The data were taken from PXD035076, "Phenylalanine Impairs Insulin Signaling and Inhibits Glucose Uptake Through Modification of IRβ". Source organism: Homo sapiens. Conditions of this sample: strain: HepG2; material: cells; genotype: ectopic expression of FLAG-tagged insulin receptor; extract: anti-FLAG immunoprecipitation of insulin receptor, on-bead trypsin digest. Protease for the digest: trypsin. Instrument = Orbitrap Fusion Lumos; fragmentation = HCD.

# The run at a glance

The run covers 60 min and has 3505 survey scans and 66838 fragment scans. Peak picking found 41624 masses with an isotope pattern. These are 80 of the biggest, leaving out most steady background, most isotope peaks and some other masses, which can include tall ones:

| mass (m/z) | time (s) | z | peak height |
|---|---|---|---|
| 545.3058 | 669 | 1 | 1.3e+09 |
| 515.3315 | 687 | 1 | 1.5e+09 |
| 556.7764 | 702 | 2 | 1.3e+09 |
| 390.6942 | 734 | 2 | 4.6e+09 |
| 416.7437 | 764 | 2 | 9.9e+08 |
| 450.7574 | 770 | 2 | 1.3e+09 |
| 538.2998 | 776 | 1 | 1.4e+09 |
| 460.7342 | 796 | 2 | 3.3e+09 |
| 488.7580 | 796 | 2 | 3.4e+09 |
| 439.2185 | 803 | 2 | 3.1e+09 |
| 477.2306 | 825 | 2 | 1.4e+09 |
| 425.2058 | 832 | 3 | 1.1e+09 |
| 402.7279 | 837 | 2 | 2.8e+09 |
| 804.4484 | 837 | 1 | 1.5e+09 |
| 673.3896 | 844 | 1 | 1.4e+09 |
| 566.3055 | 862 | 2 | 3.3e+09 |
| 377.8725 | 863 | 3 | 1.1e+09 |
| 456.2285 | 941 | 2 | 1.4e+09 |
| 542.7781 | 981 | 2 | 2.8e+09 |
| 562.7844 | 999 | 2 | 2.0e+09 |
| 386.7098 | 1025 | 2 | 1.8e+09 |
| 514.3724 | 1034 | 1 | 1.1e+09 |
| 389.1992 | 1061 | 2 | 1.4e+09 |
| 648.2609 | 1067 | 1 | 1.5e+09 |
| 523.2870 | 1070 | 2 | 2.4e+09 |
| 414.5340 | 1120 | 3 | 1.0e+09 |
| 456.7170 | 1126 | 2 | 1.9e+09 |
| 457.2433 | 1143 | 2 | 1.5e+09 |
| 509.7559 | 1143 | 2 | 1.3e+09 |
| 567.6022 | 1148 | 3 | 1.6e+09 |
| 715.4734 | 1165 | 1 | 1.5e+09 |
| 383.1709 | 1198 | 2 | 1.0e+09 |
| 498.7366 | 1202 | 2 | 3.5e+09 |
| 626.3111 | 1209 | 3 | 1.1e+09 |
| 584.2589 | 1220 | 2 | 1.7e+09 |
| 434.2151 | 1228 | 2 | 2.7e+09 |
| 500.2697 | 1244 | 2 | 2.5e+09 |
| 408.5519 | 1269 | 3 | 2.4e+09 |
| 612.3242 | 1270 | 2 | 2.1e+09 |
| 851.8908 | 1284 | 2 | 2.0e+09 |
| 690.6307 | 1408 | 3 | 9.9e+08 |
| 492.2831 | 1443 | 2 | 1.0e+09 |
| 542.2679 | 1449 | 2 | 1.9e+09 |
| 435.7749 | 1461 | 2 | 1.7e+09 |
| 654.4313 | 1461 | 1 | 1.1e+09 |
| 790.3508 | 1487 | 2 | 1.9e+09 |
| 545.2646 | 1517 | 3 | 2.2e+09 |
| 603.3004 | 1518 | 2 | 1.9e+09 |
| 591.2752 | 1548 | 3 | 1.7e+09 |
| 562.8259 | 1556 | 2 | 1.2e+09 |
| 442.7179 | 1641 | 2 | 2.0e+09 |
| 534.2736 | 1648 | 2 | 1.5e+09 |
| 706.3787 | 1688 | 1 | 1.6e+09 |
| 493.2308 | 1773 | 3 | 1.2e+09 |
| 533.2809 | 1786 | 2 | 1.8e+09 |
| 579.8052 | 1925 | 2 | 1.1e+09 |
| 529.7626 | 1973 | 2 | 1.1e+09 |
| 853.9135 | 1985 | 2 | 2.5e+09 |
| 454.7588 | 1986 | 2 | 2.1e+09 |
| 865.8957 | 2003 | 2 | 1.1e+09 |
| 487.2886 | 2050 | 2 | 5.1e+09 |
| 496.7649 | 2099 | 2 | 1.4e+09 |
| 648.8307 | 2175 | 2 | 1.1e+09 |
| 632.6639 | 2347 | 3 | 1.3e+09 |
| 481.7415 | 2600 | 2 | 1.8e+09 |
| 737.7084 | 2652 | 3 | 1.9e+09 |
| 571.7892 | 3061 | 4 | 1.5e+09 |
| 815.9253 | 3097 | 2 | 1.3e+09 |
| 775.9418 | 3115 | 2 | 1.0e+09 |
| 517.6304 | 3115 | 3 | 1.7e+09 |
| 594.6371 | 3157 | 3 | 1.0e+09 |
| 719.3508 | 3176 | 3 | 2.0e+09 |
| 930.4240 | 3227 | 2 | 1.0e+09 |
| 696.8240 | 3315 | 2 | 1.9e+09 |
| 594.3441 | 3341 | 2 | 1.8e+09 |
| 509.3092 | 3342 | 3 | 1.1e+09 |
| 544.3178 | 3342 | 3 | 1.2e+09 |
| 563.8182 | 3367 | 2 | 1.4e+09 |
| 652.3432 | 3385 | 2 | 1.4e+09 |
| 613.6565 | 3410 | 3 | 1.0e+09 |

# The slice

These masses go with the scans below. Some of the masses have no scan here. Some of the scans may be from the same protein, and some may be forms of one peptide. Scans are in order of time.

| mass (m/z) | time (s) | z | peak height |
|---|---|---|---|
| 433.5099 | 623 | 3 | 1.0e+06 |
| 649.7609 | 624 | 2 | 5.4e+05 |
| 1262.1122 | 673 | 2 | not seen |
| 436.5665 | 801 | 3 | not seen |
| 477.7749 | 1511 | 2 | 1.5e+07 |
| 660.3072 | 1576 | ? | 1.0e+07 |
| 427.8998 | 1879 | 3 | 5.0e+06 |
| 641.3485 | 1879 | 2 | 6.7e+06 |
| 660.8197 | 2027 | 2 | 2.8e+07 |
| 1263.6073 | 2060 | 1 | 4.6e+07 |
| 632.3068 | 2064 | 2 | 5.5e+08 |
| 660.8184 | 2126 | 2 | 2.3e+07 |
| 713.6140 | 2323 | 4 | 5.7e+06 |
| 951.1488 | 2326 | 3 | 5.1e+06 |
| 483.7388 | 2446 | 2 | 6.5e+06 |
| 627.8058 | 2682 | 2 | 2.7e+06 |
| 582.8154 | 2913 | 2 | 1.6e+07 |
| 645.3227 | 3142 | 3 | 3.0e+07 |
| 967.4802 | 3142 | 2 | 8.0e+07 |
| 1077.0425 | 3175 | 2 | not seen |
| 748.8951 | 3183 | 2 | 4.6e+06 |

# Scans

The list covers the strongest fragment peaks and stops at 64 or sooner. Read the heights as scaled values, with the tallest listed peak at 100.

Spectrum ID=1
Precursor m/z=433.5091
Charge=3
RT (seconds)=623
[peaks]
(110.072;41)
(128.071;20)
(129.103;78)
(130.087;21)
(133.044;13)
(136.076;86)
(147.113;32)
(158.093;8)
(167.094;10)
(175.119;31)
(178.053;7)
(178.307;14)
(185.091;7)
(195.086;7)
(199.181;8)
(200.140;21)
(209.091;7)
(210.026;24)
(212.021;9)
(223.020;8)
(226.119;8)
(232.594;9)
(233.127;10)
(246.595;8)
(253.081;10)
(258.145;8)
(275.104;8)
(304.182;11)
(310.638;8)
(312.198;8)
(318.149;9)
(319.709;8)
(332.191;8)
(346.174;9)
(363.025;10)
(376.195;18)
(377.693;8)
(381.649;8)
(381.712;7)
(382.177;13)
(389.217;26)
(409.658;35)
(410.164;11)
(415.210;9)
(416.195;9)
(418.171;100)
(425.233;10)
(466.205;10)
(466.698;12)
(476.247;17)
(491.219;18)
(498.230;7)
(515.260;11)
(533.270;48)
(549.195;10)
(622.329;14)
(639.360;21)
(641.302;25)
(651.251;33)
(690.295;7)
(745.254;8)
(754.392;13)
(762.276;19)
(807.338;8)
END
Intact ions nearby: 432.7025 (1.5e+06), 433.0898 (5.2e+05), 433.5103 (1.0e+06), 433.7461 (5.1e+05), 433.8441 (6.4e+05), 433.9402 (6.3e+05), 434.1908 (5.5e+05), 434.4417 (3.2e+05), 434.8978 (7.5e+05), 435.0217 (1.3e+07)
Top hit: C[+57.0215]HGHGVC[+57.0215]DSNR (almost certain, 99%)
Protein: Disintegrin and metalloproteinase domain-containing protein 15 (ADAM15, Q13444)
Ions assigned:
110.072  immonium H
651.251  y5
175.119  y1
376.195  y3
491.219  y4
133.044  a1
549.195  b5
275.104  b5++
158.093  y1-NH3
246.595  b4++
807.338  y7

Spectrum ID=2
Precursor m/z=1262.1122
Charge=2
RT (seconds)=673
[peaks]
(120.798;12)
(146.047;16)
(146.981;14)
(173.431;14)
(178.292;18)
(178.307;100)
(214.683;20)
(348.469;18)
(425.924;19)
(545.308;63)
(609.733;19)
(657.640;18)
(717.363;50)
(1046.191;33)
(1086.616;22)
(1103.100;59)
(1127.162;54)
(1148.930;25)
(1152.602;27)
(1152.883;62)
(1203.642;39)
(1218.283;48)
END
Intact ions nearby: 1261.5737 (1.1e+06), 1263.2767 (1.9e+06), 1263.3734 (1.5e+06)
Top hit: none found

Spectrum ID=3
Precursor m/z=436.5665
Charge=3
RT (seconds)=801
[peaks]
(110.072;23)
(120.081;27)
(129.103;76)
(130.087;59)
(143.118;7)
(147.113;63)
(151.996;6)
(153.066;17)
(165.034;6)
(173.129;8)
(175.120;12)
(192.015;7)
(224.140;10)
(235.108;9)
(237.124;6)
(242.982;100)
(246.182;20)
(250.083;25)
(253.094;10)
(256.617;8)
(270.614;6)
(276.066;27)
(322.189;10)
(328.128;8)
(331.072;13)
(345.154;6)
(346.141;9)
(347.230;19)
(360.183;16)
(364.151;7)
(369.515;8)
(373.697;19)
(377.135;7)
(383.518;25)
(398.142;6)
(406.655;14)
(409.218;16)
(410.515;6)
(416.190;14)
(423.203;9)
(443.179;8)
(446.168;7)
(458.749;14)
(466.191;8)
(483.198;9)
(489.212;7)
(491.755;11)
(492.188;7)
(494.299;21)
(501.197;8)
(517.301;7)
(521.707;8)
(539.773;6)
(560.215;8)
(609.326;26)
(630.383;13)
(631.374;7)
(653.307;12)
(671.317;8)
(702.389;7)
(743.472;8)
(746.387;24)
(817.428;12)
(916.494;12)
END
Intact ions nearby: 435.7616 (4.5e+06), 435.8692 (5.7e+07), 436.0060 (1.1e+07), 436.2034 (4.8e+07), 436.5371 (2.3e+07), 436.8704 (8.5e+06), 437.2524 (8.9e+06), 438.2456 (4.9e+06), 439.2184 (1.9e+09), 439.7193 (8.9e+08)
Top hit: no confident match

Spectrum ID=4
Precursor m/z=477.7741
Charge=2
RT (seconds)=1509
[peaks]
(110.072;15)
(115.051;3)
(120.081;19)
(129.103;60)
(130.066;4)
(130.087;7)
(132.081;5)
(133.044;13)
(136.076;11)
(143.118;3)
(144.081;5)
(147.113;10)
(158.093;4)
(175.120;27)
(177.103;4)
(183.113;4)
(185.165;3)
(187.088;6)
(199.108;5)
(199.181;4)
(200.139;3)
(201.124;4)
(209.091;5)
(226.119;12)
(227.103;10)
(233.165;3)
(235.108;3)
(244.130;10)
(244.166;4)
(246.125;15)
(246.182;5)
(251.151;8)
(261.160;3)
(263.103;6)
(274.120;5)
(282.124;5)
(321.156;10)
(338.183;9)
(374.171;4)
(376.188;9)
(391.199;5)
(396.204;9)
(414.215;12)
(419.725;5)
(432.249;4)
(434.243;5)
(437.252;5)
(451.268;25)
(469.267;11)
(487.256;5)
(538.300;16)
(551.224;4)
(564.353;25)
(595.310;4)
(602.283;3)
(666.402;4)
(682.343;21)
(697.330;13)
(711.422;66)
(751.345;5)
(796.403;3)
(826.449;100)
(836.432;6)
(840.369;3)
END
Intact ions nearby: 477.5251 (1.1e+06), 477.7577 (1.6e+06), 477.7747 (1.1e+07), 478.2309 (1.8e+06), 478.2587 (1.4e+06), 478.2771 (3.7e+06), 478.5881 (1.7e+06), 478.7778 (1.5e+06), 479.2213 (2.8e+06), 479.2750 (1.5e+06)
Top hit: KDFIIYR (almost certain, 99%)
Protein: OTU domain-containing protein 4 (OTUD4, Q01804)
Ions assigned:
826.449  y6
711.422  y5
175.120  y1
564.353  y4
451.268  y3
120.081  immonium F
226.119  b2-H2O
136.076  immonium Y
469.267  precursor-NH3++
227.103  b2-NH3
321.156  y2-NH3
244.130  b2
376.188  internal-DFI
338.183  y2
263.103  internal-DF
434.243  y3-NH3
391.199  b3
487.256  b4-NH3
158.093  y1-NH3
374.171  b3-NH3
233.165  internal-FI-CO
235.108  internal-DF-CO
261.160  internal-FI

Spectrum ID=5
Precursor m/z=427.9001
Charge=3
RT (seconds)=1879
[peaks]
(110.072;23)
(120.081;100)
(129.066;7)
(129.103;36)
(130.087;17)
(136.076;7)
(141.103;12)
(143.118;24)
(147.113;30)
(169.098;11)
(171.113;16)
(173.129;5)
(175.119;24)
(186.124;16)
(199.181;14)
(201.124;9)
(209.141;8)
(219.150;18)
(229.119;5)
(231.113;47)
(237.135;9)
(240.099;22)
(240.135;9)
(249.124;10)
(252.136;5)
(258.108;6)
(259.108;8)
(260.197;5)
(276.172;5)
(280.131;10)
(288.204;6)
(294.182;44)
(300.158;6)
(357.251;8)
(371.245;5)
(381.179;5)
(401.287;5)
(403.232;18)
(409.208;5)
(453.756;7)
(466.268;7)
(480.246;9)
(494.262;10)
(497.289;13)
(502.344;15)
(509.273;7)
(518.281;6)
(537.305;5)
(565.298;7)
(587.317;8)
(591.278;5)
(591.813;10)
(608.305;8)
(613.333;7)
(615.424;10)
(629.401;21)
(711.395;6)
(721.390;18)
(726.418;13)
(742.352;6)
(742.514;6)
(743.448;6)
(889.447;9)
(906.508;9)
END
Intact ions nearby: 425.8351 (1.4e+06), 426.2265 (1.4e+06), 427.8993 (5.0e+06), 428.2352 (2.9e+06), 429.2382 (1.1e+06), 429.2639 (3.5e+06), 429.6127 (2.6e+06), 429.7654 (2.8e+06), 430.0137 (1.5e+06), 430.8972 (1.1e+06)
Top hit: VFEK[+57.0215]LQADFK (highly likely, 85%)
Protein: Tyrosine--tRNA ligase, cytoplasmic (YARS1, P54577)
Ions assigned:
120.081  immonium F
294.182  y2
129.103  y1-H2O
147.113  y1
721.390  y6
219.150  a2
130.087  y1-NH3
591.813  y9++
480.246  y4
906.508  y7
608.305  y5
453.756  y7++
509.273  y8-H2O++
518.281  y8++
409.208  y3
276.172  y2-H2O
591.278  y5-NH3

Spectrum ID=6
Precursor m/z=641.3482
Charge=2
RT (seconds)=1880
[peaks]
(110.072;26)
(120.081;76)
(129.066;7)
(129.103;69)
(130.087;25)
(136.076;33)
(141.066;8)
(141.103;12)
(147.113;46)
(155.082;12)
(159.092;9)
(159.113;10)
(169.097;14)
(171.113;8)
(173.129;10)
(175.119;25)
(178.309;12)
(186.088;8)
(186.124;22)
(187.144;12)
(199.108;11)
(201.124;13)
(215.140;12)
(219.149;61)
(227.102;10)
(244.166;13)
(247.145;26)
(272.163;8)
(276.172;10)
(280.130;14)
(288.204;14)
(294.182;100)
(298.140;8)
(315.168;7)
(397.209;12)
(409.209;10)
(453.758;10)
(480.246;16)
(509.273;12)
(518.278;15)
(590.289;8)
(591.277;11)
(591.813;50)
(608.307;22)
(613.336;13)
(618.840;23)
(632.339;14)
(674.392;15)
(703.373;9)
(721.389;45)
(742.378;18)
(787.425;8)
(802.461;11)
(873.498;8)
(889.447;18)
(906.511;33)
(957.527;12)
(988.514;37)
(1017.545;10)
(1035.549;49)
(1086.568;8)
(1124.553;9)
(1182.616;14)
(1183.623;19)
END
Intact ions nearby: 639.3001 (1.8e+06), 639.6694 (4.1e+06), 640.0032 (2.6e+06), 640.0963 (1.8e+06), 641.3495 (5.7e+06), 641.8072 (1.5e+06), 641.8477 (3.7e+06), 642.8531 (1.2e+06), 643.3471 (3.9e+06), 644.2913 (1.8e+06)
Same neutral mass as scan 5, at another charge and at about the same time. Recurring here: scan 5's y3, y4, y5, y6, y7, y7++, y8++ and y9++.
Top hit: VFEK[+57.0215]LQADFK (highly likely, 90%)
Protein: Tyrosine--tRNA ligase, cytoplasmic (YARS1, P54577)
Ions assigned:
294.182  y2
120.081  immonium F
129.103  y1-H2O
219.149  a2
591.813  y9++
1035.549  y8
147.113  y1
721.389  y6
988.514  b8
906.511  y7
247.145  b2
130.087  y1-NH3
608.307  y5
1183.623  y9 isotope
480.246  y4
674.392  b5
518.278  y8++
1182.616  y9
632.339  precursor-H2O++
509.273  y8-H2O++
591.277  y5-NH3
276.172  y2-H2O
409.209  y3
453.758  y7++
1017.545  y8-H2O
703.373  y6-H2O
590.289  y5-H2O
315.168  internal-EK[+57.0215]

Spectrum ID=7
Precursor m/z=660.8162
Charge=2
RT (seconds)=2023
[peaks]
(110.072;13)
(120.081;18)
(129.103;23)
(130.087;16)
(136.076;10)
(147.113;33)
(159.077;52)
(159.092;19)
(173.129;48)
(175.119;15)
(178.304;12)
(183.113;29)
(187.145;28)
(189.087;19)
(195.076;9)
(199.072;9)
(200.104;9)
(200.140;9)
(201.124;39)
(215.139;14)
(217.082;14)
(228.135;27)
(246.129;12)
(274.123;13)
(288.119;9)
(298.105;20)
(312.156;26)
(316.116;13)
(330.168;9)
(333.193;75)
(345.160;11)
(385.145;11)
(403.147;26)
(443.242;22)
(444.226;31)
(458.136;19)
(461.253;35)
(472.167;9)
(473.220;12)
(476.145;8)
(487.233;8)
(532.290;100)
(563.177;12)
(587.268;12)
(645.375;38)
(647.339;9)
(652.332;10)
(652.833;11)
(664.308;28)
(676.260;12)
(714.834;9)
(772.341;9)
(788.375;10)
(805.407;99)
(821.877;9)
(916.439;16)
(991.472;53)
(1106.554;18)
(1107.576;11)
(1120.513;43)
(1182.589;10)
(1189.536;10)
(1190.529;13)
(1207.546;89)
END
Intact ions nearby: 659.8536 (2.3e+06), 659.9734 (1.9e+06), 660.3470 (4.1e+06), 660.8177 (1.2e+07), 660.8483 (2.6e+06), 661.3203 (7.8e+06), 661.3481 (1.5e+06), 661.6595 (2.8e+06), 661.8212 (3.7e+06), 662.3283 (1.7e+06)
Top hit: ISEE[+57.0215]C[+57.0215]IAQWK (highly likely, 90%)
Protein: Tyrosine--tRNA ligase, cytoplasmic (YARS1, P54577)
Ions assigned:
532.290  y4
805.407  y6
1207.546  y9
333.193  y2
991.472  y7
173.129  a2
1120.513  y8
201.124  b2
645.375  y5
461.253  y3
147.113  y1
444.226  y3-NH3
183.113  b2-H2O
403.147  internal-SEE[+57.0215]
312.156  b3-H2O
129.103  y1-H2O
443.242  y3-H2O
298.105  internal-EE[+57.0215]-H2O
189.087  internal-SE-CO
159.092  immonium W
458.136  internal-EE[+57.0215]C[+57.0215]-H2O
130.087  y1-NH3
217.082  internal-SE
274.123  internal-C[+57.0215]I
316.116  internal-EE[+57.0215]
1190.529  y9-NH3
473.220  internal-C[+57.0215]IAQ
246.129  internal-C[+57.0215]I-CO
676.260  b5
563.177  internal-SEE[+57.0215]C[+57.0215]
345.160  internal-C[+57.0215]IA
788.375  y6-NH3
1189.536  y9-H2O
330.168  b3
199.072  internal-SE-H2O
200.104  internal-AQ
288.119  internal-EE[+57.0215]-CO
476.145  internal-EE[+57.0215]C[+57.0215]
487.233  y7-H2O++

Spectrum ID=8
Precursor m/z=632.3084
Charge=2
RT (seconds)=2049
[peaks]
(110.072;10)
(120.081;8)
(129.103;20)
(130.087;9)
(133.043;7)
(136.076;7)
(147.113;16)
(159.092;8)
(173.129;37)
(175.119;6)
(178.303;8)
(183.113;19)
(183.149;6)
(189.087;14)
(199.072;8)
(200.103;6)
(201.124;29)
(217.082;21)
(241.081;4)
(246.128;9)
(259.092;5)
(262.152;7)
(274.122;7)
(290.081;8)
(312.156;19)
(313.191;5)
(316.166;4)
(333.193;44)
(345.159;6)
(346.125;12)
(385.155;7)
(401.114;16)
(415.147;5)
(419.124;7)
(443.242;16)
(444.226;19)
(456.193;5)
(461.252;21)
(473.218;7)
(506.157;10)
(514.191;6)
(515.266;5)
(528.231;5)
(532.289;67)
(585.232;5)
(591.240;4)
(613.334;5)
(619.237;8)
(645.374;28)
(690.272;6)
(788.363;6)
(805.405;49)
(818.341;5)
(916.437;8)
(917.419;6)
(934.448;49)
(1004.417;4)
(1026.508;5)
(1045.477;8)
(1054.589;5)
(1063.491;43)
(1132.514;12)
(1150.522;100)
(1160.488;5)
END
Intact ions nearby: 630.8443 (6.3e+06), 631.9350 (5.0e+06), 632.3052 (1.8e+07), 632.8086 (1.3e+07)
Compared with scan 7, this peptide measures about 57.02 Da lighter. Shared peaks include scan 7's b2, y1, y2, y3, y4, y5 and y6. Shifted by that mass: that scan's b5 to 619.237, y7 to 934.448, y8 to 1063.491, y9 to 1150.522.
Top hit: ISEEC[+57.0215]IAQWK (almost certain, 99%)
Protein: Tyrosine--tRNA ligase, cytoplasmic (YARS1, P54577)
Ions assigned:
1150.522  y9
532.289  y4
805.405  y6
934.448  y7
333.193  y2
1063.491  y8
173.129  a2
201.124  b2
645.374  y5
461.252  y3
217.082  internal-SE
129.103  y1-H2O
444.226  y3-NH3
312.156  b3-H2O
183.113  b2-H2O
147.113  y1
401.114  internal-EEC[+57.0215]-H2O
443.242  y3-H2O
189.087  internal-SE-CO
1132.514  y9-H2O
346.125  internal-SEE
506.157  internal-SEEC[+57.0215]
246.128  internal-C[+57.0215]I-CO
130.087  y1-NH3
199.072  internal-SE-H2O
159.092  immonium W
619.237  b5
290.081  internal-EC[+57.0215]
916.437  y7-H2O
1045.477  y8-H2O
133.043  immonium C(cam)
419.124  internal-EEC[+57.0215]
473.218  internal-C[+57.0215]IAQ
274.122  internal-C[+57.0215]I
345.159  internal-C[+57.0215]IA
200.103  internal-AQ
917.419  y7-NH3
515.266  y4-NH3
259.092  internal-EE
316.166  y2-NH3
241.081  internal-EE-H2O

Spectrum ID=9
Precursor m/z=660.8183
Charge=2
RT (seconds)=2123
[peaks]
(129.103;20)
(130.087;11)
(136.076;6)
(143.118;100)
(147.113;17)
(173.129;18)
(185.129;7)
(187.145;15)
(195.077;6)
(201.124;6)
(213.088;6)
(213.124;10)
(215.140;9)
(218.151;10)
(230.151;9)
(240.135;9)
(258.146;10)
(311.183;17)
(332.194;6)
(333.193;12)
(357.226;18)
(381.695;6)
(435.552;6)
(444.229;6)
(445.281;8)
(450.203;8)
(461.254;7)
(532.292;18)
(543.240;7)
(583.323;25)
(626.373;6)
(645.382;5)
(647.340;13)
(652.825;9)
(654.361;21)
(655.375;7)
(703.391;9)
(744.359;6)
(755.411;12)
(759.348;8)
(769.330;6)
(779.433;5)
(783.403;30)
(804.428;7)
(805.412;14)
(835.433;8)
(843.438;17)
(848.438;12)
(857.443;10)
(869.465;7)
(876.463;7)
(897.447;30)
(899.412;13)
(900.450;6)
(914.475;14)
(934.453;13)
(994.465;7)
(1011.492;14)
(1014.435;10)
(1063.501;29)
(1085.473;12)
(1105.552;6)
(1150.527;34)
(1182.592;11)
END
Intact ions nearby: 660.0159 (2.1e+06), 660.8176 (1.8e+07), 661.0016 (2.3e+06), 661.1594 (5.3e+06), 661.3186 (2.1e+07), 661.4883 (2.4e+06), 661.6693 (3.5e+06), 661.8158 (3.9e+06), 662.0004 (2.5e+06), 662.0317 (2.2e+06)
Same precursor as scan 7, but 2 min later. A modification may sit on another residue here, which would move the fragments between the two sites. The peaks in common include that scan's y1, y2, y3, y4, y5 and y6.
Top hit: [+57.0215]-ISEEC[+57.0215]IAQWK (highly likely, 85%)
Protein: Tyrosine--tRNA ligase, cytoplasmic (YARS1, P54577)
Ions assigned:
143.118  a1
1150.527  y9
1063.501  y8
129.103  y1-H2O
532.292  y4
147.113  y1
805.412  y6
934.453  y7
333.193  y2
130.087  y1-NH3
258.146  b2
230.151  a2
240.135  b2-H2O
461.254  y3
444.229  y3-NH3
645.382  y5

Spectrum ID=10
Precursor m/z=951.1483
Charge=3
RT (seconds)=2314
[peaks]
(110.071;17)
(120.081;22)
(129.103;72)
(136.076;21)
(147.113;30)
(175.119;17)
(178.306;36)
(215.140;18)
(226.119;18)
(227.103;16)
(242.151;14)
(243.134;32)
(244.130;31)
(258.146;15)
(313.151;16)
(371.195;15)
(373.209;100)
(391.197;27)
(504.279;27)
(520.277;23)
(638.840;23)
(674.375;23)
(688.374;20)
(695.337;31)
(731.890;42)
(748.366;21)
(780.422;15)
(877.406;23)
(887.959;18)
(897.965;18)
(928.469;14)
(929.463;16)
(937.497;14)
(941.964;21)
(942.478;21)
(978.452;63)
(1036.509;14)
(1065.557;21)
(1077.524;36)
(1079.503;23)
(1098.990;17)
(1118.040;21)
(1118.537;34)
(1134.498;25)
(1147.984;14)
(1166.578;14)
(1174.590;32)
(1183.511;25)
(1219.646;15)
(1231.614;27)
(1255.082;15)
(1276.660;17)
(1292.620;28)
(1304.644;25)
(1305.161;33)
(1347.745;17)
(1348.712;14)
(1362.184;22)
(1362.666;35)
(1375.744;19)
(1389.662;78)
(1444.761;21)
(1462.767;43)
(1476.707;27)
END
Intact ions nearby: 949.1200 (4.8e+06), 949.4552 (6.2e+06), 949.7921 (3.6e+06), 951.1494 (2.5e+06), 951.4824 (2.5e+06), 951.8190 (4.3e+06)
Top hit: KDFIIYREPNVSPSQVTENNFPEK (almost certain, 99%)
Protein: OTU domain-containing protein 4 (OTUD4, Q01804)
Ions assigned:
373.209  y3
1389.662  y12
129.103  y1-H2O
978.452  y8
1462.767  b12
731.890  b12++
1077.524  y9
1118.537  y19++ isotope
1174.590  y20++
244.130  b2
695.337  y12++
147.113  y1
1292.620  y11
504.279  b4
1231.614  b21-NH3++
391.197  b3
1476.707  y13
1304.644  y22++
638.840  b10++
877.406  y7
520.277  y4
1362.184  y23++
120.081  immonium F
1444.761  b12-H2O
748.366  y6
1118.040  y19++
136.076  immonium Y
1065.557  b8
688.374  b11++
1375.744  b11
226.119  b2-H2O
887.959  b15++
1347.745  a11
1276.660  b10
313.151  internal-PSQ
227.103  b2-NH3
258.146  y2-H2O
371.195  internal-VSPS
780.422  b6
1036.509  y18++
1166.578  b20++
937.497  b16++

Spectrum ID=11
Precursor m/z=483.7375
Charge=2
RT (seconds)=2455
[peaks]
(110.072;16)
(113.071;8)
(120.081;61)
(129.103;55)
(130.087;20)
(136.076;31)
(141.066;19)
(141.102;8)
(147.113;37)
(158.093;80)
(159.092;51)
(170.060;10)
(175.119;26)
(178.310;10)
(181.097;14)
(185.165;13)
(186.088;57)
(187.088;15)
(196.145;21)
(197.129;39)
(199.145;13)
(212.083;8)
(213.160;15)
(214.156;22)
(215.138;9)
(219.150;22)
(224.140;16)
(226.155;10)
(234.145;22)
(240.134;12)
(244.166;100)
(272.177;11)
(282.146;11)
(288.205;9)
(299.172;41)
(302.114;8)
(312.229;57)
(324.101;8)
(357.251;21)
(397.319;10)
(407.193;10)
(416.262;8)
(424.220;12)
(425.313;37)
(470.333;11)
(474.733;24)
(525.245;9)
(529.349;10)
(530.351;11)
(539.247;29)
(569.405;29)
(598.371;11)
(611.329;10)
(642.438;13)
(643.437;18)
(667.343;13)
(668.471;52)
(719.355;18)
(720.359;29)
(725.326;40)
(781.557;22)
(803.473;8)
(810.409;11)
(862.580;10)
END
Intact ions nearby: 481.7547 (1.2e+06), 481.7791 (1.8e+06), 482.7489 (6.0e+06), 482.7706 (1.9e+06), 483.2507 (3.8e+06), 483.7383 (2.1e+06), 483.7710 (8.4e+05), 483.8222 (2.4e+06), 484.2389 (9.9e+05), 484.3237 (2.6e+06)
Top hit: QIWNDYK (more likely than not, 70%)
Protein: Neuronal acetylcholine receptor subunit alpha-3 (CHRNA3, P32297), if the peptide is right
Ions assigned:
129.103  y1-H2O
159.092  immonium W
725.326  y5
147.113  y1
136.076  immonium Y
539.247  y4
474.733  precursor-H2O++
214.156  a2
130.087  y1-NH3
224.140  b2-H2O
407.193  y3-H2O
525.245  b4-NH3
Probable second peptide in the scan: NAIVVLIPK (2+), giving b2 186.088, y2 244.166, b3 299.172, y3 357.251, y4 470.333, y5 569.405, y6 668.471, y7 781.557

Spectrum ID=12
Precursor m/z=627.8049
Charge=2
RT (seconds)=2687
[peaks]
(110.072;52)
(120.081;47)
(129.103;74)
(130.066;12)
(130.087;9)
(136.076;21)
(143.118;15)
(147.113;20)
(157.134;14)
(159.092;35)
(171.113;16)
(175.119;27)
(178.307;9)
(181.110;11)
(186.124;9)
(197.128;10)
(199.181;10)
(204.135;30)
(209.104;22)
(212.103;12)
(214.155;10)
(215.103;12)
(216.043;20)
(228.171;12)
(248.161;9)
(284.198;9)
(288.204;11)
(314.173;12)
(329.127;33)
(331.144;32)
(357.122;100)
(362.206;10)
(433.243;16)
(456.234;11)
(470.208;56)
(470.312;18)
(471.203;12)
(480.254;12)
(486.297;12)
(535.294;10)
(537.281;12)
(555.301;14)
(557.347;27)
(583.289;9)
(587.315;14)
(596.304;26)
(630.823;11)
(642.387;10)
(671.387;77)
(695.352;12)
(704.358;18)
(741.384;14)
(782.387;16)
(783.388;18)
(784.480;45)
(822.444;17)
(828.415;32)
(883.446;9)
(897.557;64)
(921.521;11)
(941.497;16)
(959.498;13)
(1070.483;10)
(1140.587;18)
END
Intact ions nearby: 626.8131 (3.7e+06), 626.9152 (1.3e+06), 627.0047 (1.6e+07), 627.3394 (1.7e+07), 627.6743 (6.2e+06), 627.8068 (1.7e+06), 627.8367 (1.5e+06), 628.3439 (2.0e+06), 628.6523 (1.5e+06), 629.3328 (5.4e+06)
Top hit: AITGFDDPFSGK (more likely than not, 65%)
Protein: Desmoplakin (DSP, P15924), if the peptide is right
Ions assigned:
129.103  y1-H2O
120.081  immonium F
204.135  y2
147.113  y1
157.134  a2
535.294  y5
1070.483  y10
583.289  y11-H2O++
186.124  y2-H2O
130.087  y1-NH3
Probable second peptide in the scan: LGIVKPWNSTWYANTK (3+), giving b2 171.113, y2 248.161, b3 284.198, y3 362.206, y4 433.243, y5 596.304, y6 782.387

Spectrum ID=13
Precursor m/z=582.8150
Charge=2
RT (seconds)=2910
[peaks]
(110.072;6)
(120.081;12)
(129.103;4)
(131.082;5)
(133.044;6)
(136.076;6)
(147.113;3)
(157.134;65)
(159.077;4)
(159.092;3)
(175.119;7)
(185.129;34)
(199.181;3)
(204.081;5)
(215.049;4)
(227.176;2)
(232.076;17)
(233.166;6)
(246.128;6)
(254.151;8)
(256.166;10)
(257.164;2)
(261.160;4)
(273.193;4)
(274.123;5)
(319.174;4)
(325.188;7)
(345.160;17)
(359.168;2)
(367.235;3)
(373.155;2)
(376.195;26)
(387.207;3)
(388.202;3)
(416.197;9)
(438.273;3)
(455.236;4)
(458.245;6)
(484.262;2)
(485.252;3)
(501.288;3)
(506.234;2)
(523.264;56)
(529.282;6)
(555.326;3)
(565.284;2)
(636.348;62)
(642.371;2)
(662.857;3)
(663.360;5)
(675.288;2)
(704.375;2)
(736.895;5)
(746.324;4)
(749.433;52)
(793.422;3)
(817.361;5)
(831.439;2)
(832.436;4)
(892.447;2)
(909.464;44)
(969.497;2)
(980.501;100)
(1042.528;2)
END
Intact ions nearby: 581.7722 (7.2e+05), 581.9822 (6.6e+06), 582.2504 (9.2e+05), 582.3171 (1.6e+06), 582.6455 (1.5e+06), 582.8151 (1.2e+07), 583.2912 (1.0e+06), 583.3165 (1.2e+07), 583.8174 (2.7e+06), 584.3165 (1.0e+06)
Top hit: AIAC[+57.0215]LLFGGSR (almost certain, 99%)
Protein: DNA replication licensing factor MCM5 (MCM5, P33992)
Ions assigned:
980.501  y9
157.134  a2
636.348  y6
523.264  y5
749.433  y7
909.464  y8
185.129  b2
376.195  y4
345.160  internal-IAC[+57.0215]
232.076  internal-AC[+57.0215]
120.081  immonium F
256.166  b3
416.197  b4
175.119  y1
458.245  internal-IAC[+57.0215]L
133.044  immonium C(cam)
246.128  internal-C[+57.0215]L-CO
233.166  internal-LF-CO
529.282  b5
274.123  internal-C[+57.0215]L
204.081  internal-AC[+57.0215]-CO
319.174  y3
261.160  internal-LF
455.236  y8++
501.288  a5
387.207  internal-C[+57.0215]LL
388.202  a4
199.181  internal-LL-CO
227.176  internal-LL
506.234  y5-NH3
359.168  y4-NH3
642.371  b6

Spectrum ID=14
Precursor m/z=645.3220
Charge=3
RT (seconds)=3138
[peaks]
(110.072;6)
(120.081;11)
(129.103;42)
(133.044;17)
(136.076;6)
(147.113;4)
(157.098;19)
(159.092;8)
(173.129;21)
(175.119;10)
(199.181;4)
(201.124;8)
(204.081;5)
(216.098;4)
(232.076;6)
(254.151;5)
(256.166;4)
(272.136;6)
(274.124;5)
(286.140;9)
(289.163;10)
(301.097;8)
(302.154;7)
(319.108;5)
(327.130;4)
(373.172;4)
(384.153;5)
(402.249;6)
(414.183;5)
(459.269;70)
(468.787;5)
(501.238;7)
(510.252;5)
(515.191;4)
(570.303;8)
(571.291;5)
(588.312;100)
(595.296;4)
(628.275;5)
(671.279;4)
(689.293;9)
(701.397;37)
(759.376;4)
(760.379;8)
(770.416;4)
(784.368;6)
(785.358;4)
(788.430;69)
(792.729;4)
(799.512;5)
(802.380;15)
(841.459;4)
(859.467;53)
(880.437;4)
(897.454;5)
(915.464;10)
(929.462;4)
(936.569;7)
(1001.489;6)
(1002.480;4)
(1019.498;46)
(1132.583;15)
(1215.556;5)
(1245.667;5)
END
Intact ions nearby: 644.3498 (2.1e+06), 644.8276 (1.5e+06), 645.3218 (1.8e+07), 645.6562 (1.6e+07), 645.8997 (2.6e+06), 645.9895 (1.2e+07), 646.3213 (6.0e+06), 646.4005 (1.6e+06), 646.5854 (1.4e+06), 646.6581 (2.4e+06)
Top hit: GVESQGMLLC[+57.0215]ASIEGINR (almost certain, 99%)
Protein: Tyrosine--tRNA ligase, cytoplasmic (YARS1, P54577)
Ions assigned:
588.312  y5
459.269  y4
788.430  y7
859.467  y8
1019.498  y9
129.103  a2
701.397  y6
173.129  internal-SI-CO
157.098  b2
133.044  immonium C(cam)
1132.583  y10
802.380  b8
289.163  y2
915.464  b9
175.119  y1
689.293  b7
286.140  b3
201.124  internal-SI
570.303  y5-H2O
301.097  internal-C[+57.0215]AS-H2O
302.154  internal-GML
501.238  b5
784.368  b8-H2O
272.136  y2-NH3
232.076  internal-C[+57.0215]A
1001.489  y9-H2O
402.249  y3
204.081  internal-C[+57.0215]A-CO
1245.667  y11
319.108  internal-C[+57.0215]AS
510.252  y9++
571.291  y5-NH3
274.124  internal-LC[+57.0215]
1215.556  b12-H2O
897.454  b9-H2O
841.459  y8-H2O
785.358  b8-NH3
1002.480  y9-NH3
373.172  b4
671.279  b7-H2O
880.437  y16-H2O++
770.416  y7-H2O
216.098  internal-SQ

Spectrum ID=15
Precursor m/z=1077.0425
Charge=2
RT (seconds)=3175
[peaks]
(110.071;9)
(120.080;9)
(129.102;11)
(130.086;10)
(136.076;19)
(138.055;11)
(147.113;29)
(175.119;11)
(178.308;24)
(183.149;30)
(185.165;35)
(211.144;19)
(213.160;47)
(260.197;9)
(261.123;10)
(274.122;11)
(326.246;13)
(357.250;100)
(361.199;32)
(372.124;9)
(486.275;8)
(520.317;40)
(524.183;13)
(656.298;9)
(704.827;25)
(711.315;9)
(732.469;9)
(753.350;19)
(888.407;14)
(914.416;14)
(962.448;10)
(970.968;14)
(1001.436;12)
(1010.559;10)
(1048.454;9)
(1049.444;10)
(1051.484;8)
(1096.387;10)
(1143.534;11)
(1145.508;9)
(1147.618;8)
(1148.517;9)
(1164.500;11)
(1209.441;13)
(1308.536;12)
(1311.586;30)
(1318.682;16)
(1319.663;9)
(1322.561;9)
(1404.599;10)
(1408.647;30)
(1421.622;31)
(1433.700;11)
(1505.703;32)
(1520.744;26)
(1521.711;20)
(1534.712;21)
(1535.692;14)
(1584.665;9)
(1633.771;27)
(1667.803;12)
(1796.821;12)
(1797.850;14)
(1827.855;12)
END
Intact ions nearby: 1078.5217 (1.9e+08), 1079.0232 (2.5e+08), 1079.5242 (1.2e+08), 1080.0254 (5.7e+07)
Top hit: VLLC[+57.0215]FSN[+0.9840]GNHYDIVYPIK (highly likely, 90%); else VLLC[+57.0215]FSNGN[+0.9840]HYDIVYPIK (less likely, 5%)
Same sequence; the site is what is uncertain.
Protein: OTU domain-containing protein 4 (OTUD4, Q01804)
Ions assigned (best match):
357.250  y3
213.160  b2
520.317  y4
185.165  a2
1421.622  b12
183.149  internal-PI-CO
147.113  y1
1633.771  b14
1520.744  y13
1534.712  b13
211.144  internal-PI
136.076  immonium Y
1318.682  y11
914.416  y15++
970.968  y16++
326.246  b3
1827.855  y15
1796.821  b15
1667.803  y14
129.102  y1-H2O
274.122  internal-LC[+57.0215]
1143.534  b10
1433.700  y12
1010.559  y8
261.123  internal-YP
1404.599  b12-NH3
130.086  y1-NH3
962.448  y16-NH3++
260.197  y2
110.071  immonium H
711.315  b12++
120.080  immonium F
732.469  y6
486.275  b4
1147.618  y9

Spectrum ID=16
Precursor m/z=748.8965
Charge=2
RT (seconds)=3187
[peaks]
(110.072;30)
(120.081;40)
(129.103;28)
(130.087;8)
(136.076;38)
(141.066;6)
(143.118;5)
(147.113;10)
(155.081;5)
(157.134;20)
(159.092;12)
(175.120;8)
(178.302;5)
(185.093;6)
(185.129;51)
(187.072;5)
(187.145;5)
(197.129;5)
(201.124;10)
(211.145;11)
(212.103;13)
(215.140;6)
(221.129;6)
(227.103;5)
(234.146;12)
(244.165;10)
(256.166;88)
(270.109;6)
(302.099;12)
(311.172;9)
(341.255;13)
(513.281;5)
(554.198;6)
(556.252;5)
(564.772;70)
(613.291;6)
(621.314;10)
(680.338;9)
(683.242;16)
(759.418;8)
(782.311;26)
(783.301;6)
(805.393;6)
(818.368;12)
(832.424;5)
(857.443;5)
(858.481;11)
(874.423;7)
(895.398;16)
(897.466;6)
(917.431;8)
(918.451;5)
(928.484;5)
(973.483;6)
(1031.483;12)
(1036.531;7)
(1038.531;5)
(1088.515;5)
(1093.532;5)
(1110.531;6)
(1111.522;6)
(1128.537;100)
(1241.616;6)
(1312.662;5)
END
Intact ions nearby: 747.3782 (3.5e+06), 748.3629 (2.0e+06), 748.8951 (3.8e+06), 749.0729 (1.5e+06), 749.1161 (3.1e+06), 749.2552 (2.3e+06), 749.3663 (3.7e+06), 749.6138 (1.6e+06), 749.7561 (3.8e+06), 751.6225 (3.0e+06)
Top hit: LAALPNVY[+79.9663]EVISK (almost certain, 99%)
Protein: DNA replication licensing factor MCM5 (MCM5, P33992)
Ions assigned:
1128.537  y9
256.166  b3
564.772  y9++
185.129  b2
136.076  immonium Y
129.103  y1-H2O
782.311  internal-PNVY[+79.9663]EV
157.134  a2
683.242  internal-PNVY[+79.9663]E
212.103  internal-PN
818.368  y6
1031.483  y8
234.146  y2
211.145  internal-LP
147.113  y1
621.314  y10++
201.124  internal-IS
311.172  internal-PNV
130.087  y1-NH3
554.198  internal-PNVY[+79.9663]
1241.616  y10
1110.531  y9-H2O
1312.662  y11

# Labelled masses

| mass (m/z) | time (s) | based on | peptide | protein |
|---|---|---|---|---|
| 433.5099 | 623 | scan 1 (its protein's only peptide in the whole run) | C[+57.0215]HGHGVC[+57.0215]DSNR | ADAM15 (rests on one peptide) |
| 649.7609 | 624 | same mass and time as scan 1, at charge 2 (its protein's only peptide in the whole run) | C[+57.0215]HGHGVC[+57.0215]DSNR | ADAM15 (rests on one peptide) |
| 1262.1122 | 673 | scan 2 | unknown | - |
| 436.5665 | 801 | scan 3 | unknown | - |
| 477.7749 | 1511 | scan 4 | KDFIIYR | OTUD4 |
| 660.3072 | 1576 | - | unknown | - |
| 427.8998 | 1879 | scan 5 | VFEK[+57.0215]LQADFK | YARS1 |
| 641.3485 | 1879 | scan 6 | VFEK[+57.0215]LQADFK | YARS1 |
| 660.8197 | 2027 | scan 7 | ISEE[+57.0215]C[+57.0215]IAQWK | YARS1 |
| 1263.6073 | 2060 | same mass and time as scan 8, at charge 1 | ISEEC[+57.0215]IAQWK | YARS1 |
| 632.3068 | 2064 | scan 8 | ISEEC[+57.0215]IAQWK | YARS1 |
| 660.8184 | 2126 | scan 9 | [+57.0215]-ISEEC[+57.0215]IAQWK | YARS1 |
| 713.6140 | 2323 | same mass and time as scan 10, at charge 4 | KDFIIYREPNVSPSQVTENNFPEK | OTUD4 |
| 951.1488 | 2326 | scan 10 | KDFIIYREPNVSPSQVTENNFPEK | OTUD4 |
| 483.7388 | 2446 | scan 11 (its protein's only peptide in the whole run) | QIWNDYK (uncertain) | CHRNA3, if the peptide is right (rests on one peptide) |
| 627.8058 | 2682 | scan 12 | AITGFDDPFSGK (uncertain) | DSP, if the peptide is right |
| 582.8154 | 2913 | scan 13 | AIAC[+57.0215]LLFGGSR | MCM5 |
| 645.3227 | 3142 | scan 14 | GVESQGMLLC[+57.0215]ASIEGINR | YARS1 |
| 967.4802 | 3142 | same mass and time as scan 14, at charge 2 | GVESQGMLLC[+57.0215]ASIEGINR | YARS1 |
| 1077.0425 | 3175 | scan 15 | VLLC[+57.0215]FSN[+0.9840]GNHYDIVYPIK (site uncertain) | OTUD4 |
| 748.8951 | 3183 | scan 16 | LAALPNVY[+79.9663]EVISK | MCM5 |

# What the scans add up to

- Scans 4, 10 and 15: 3 peptides of OTU domain-containing protein 4 (OTUD4, Q01804). These scans cover residues 115-156 of its 1114 residues.
- Scans 5, 6, 7, 8, 9 and 14: 3 peptides of Tyrosine--tRNA ligase, cytoplasmic (YARS1, P54577). These scans cover residues 433-450 and 487-506 of its 528 residues.
- Scans 13 and 16: 2 peptides of DNA replication licensing factor MCM5 (MCM5, P33992). These scans cover residues 325-337 and 352-362 of its 734 residues.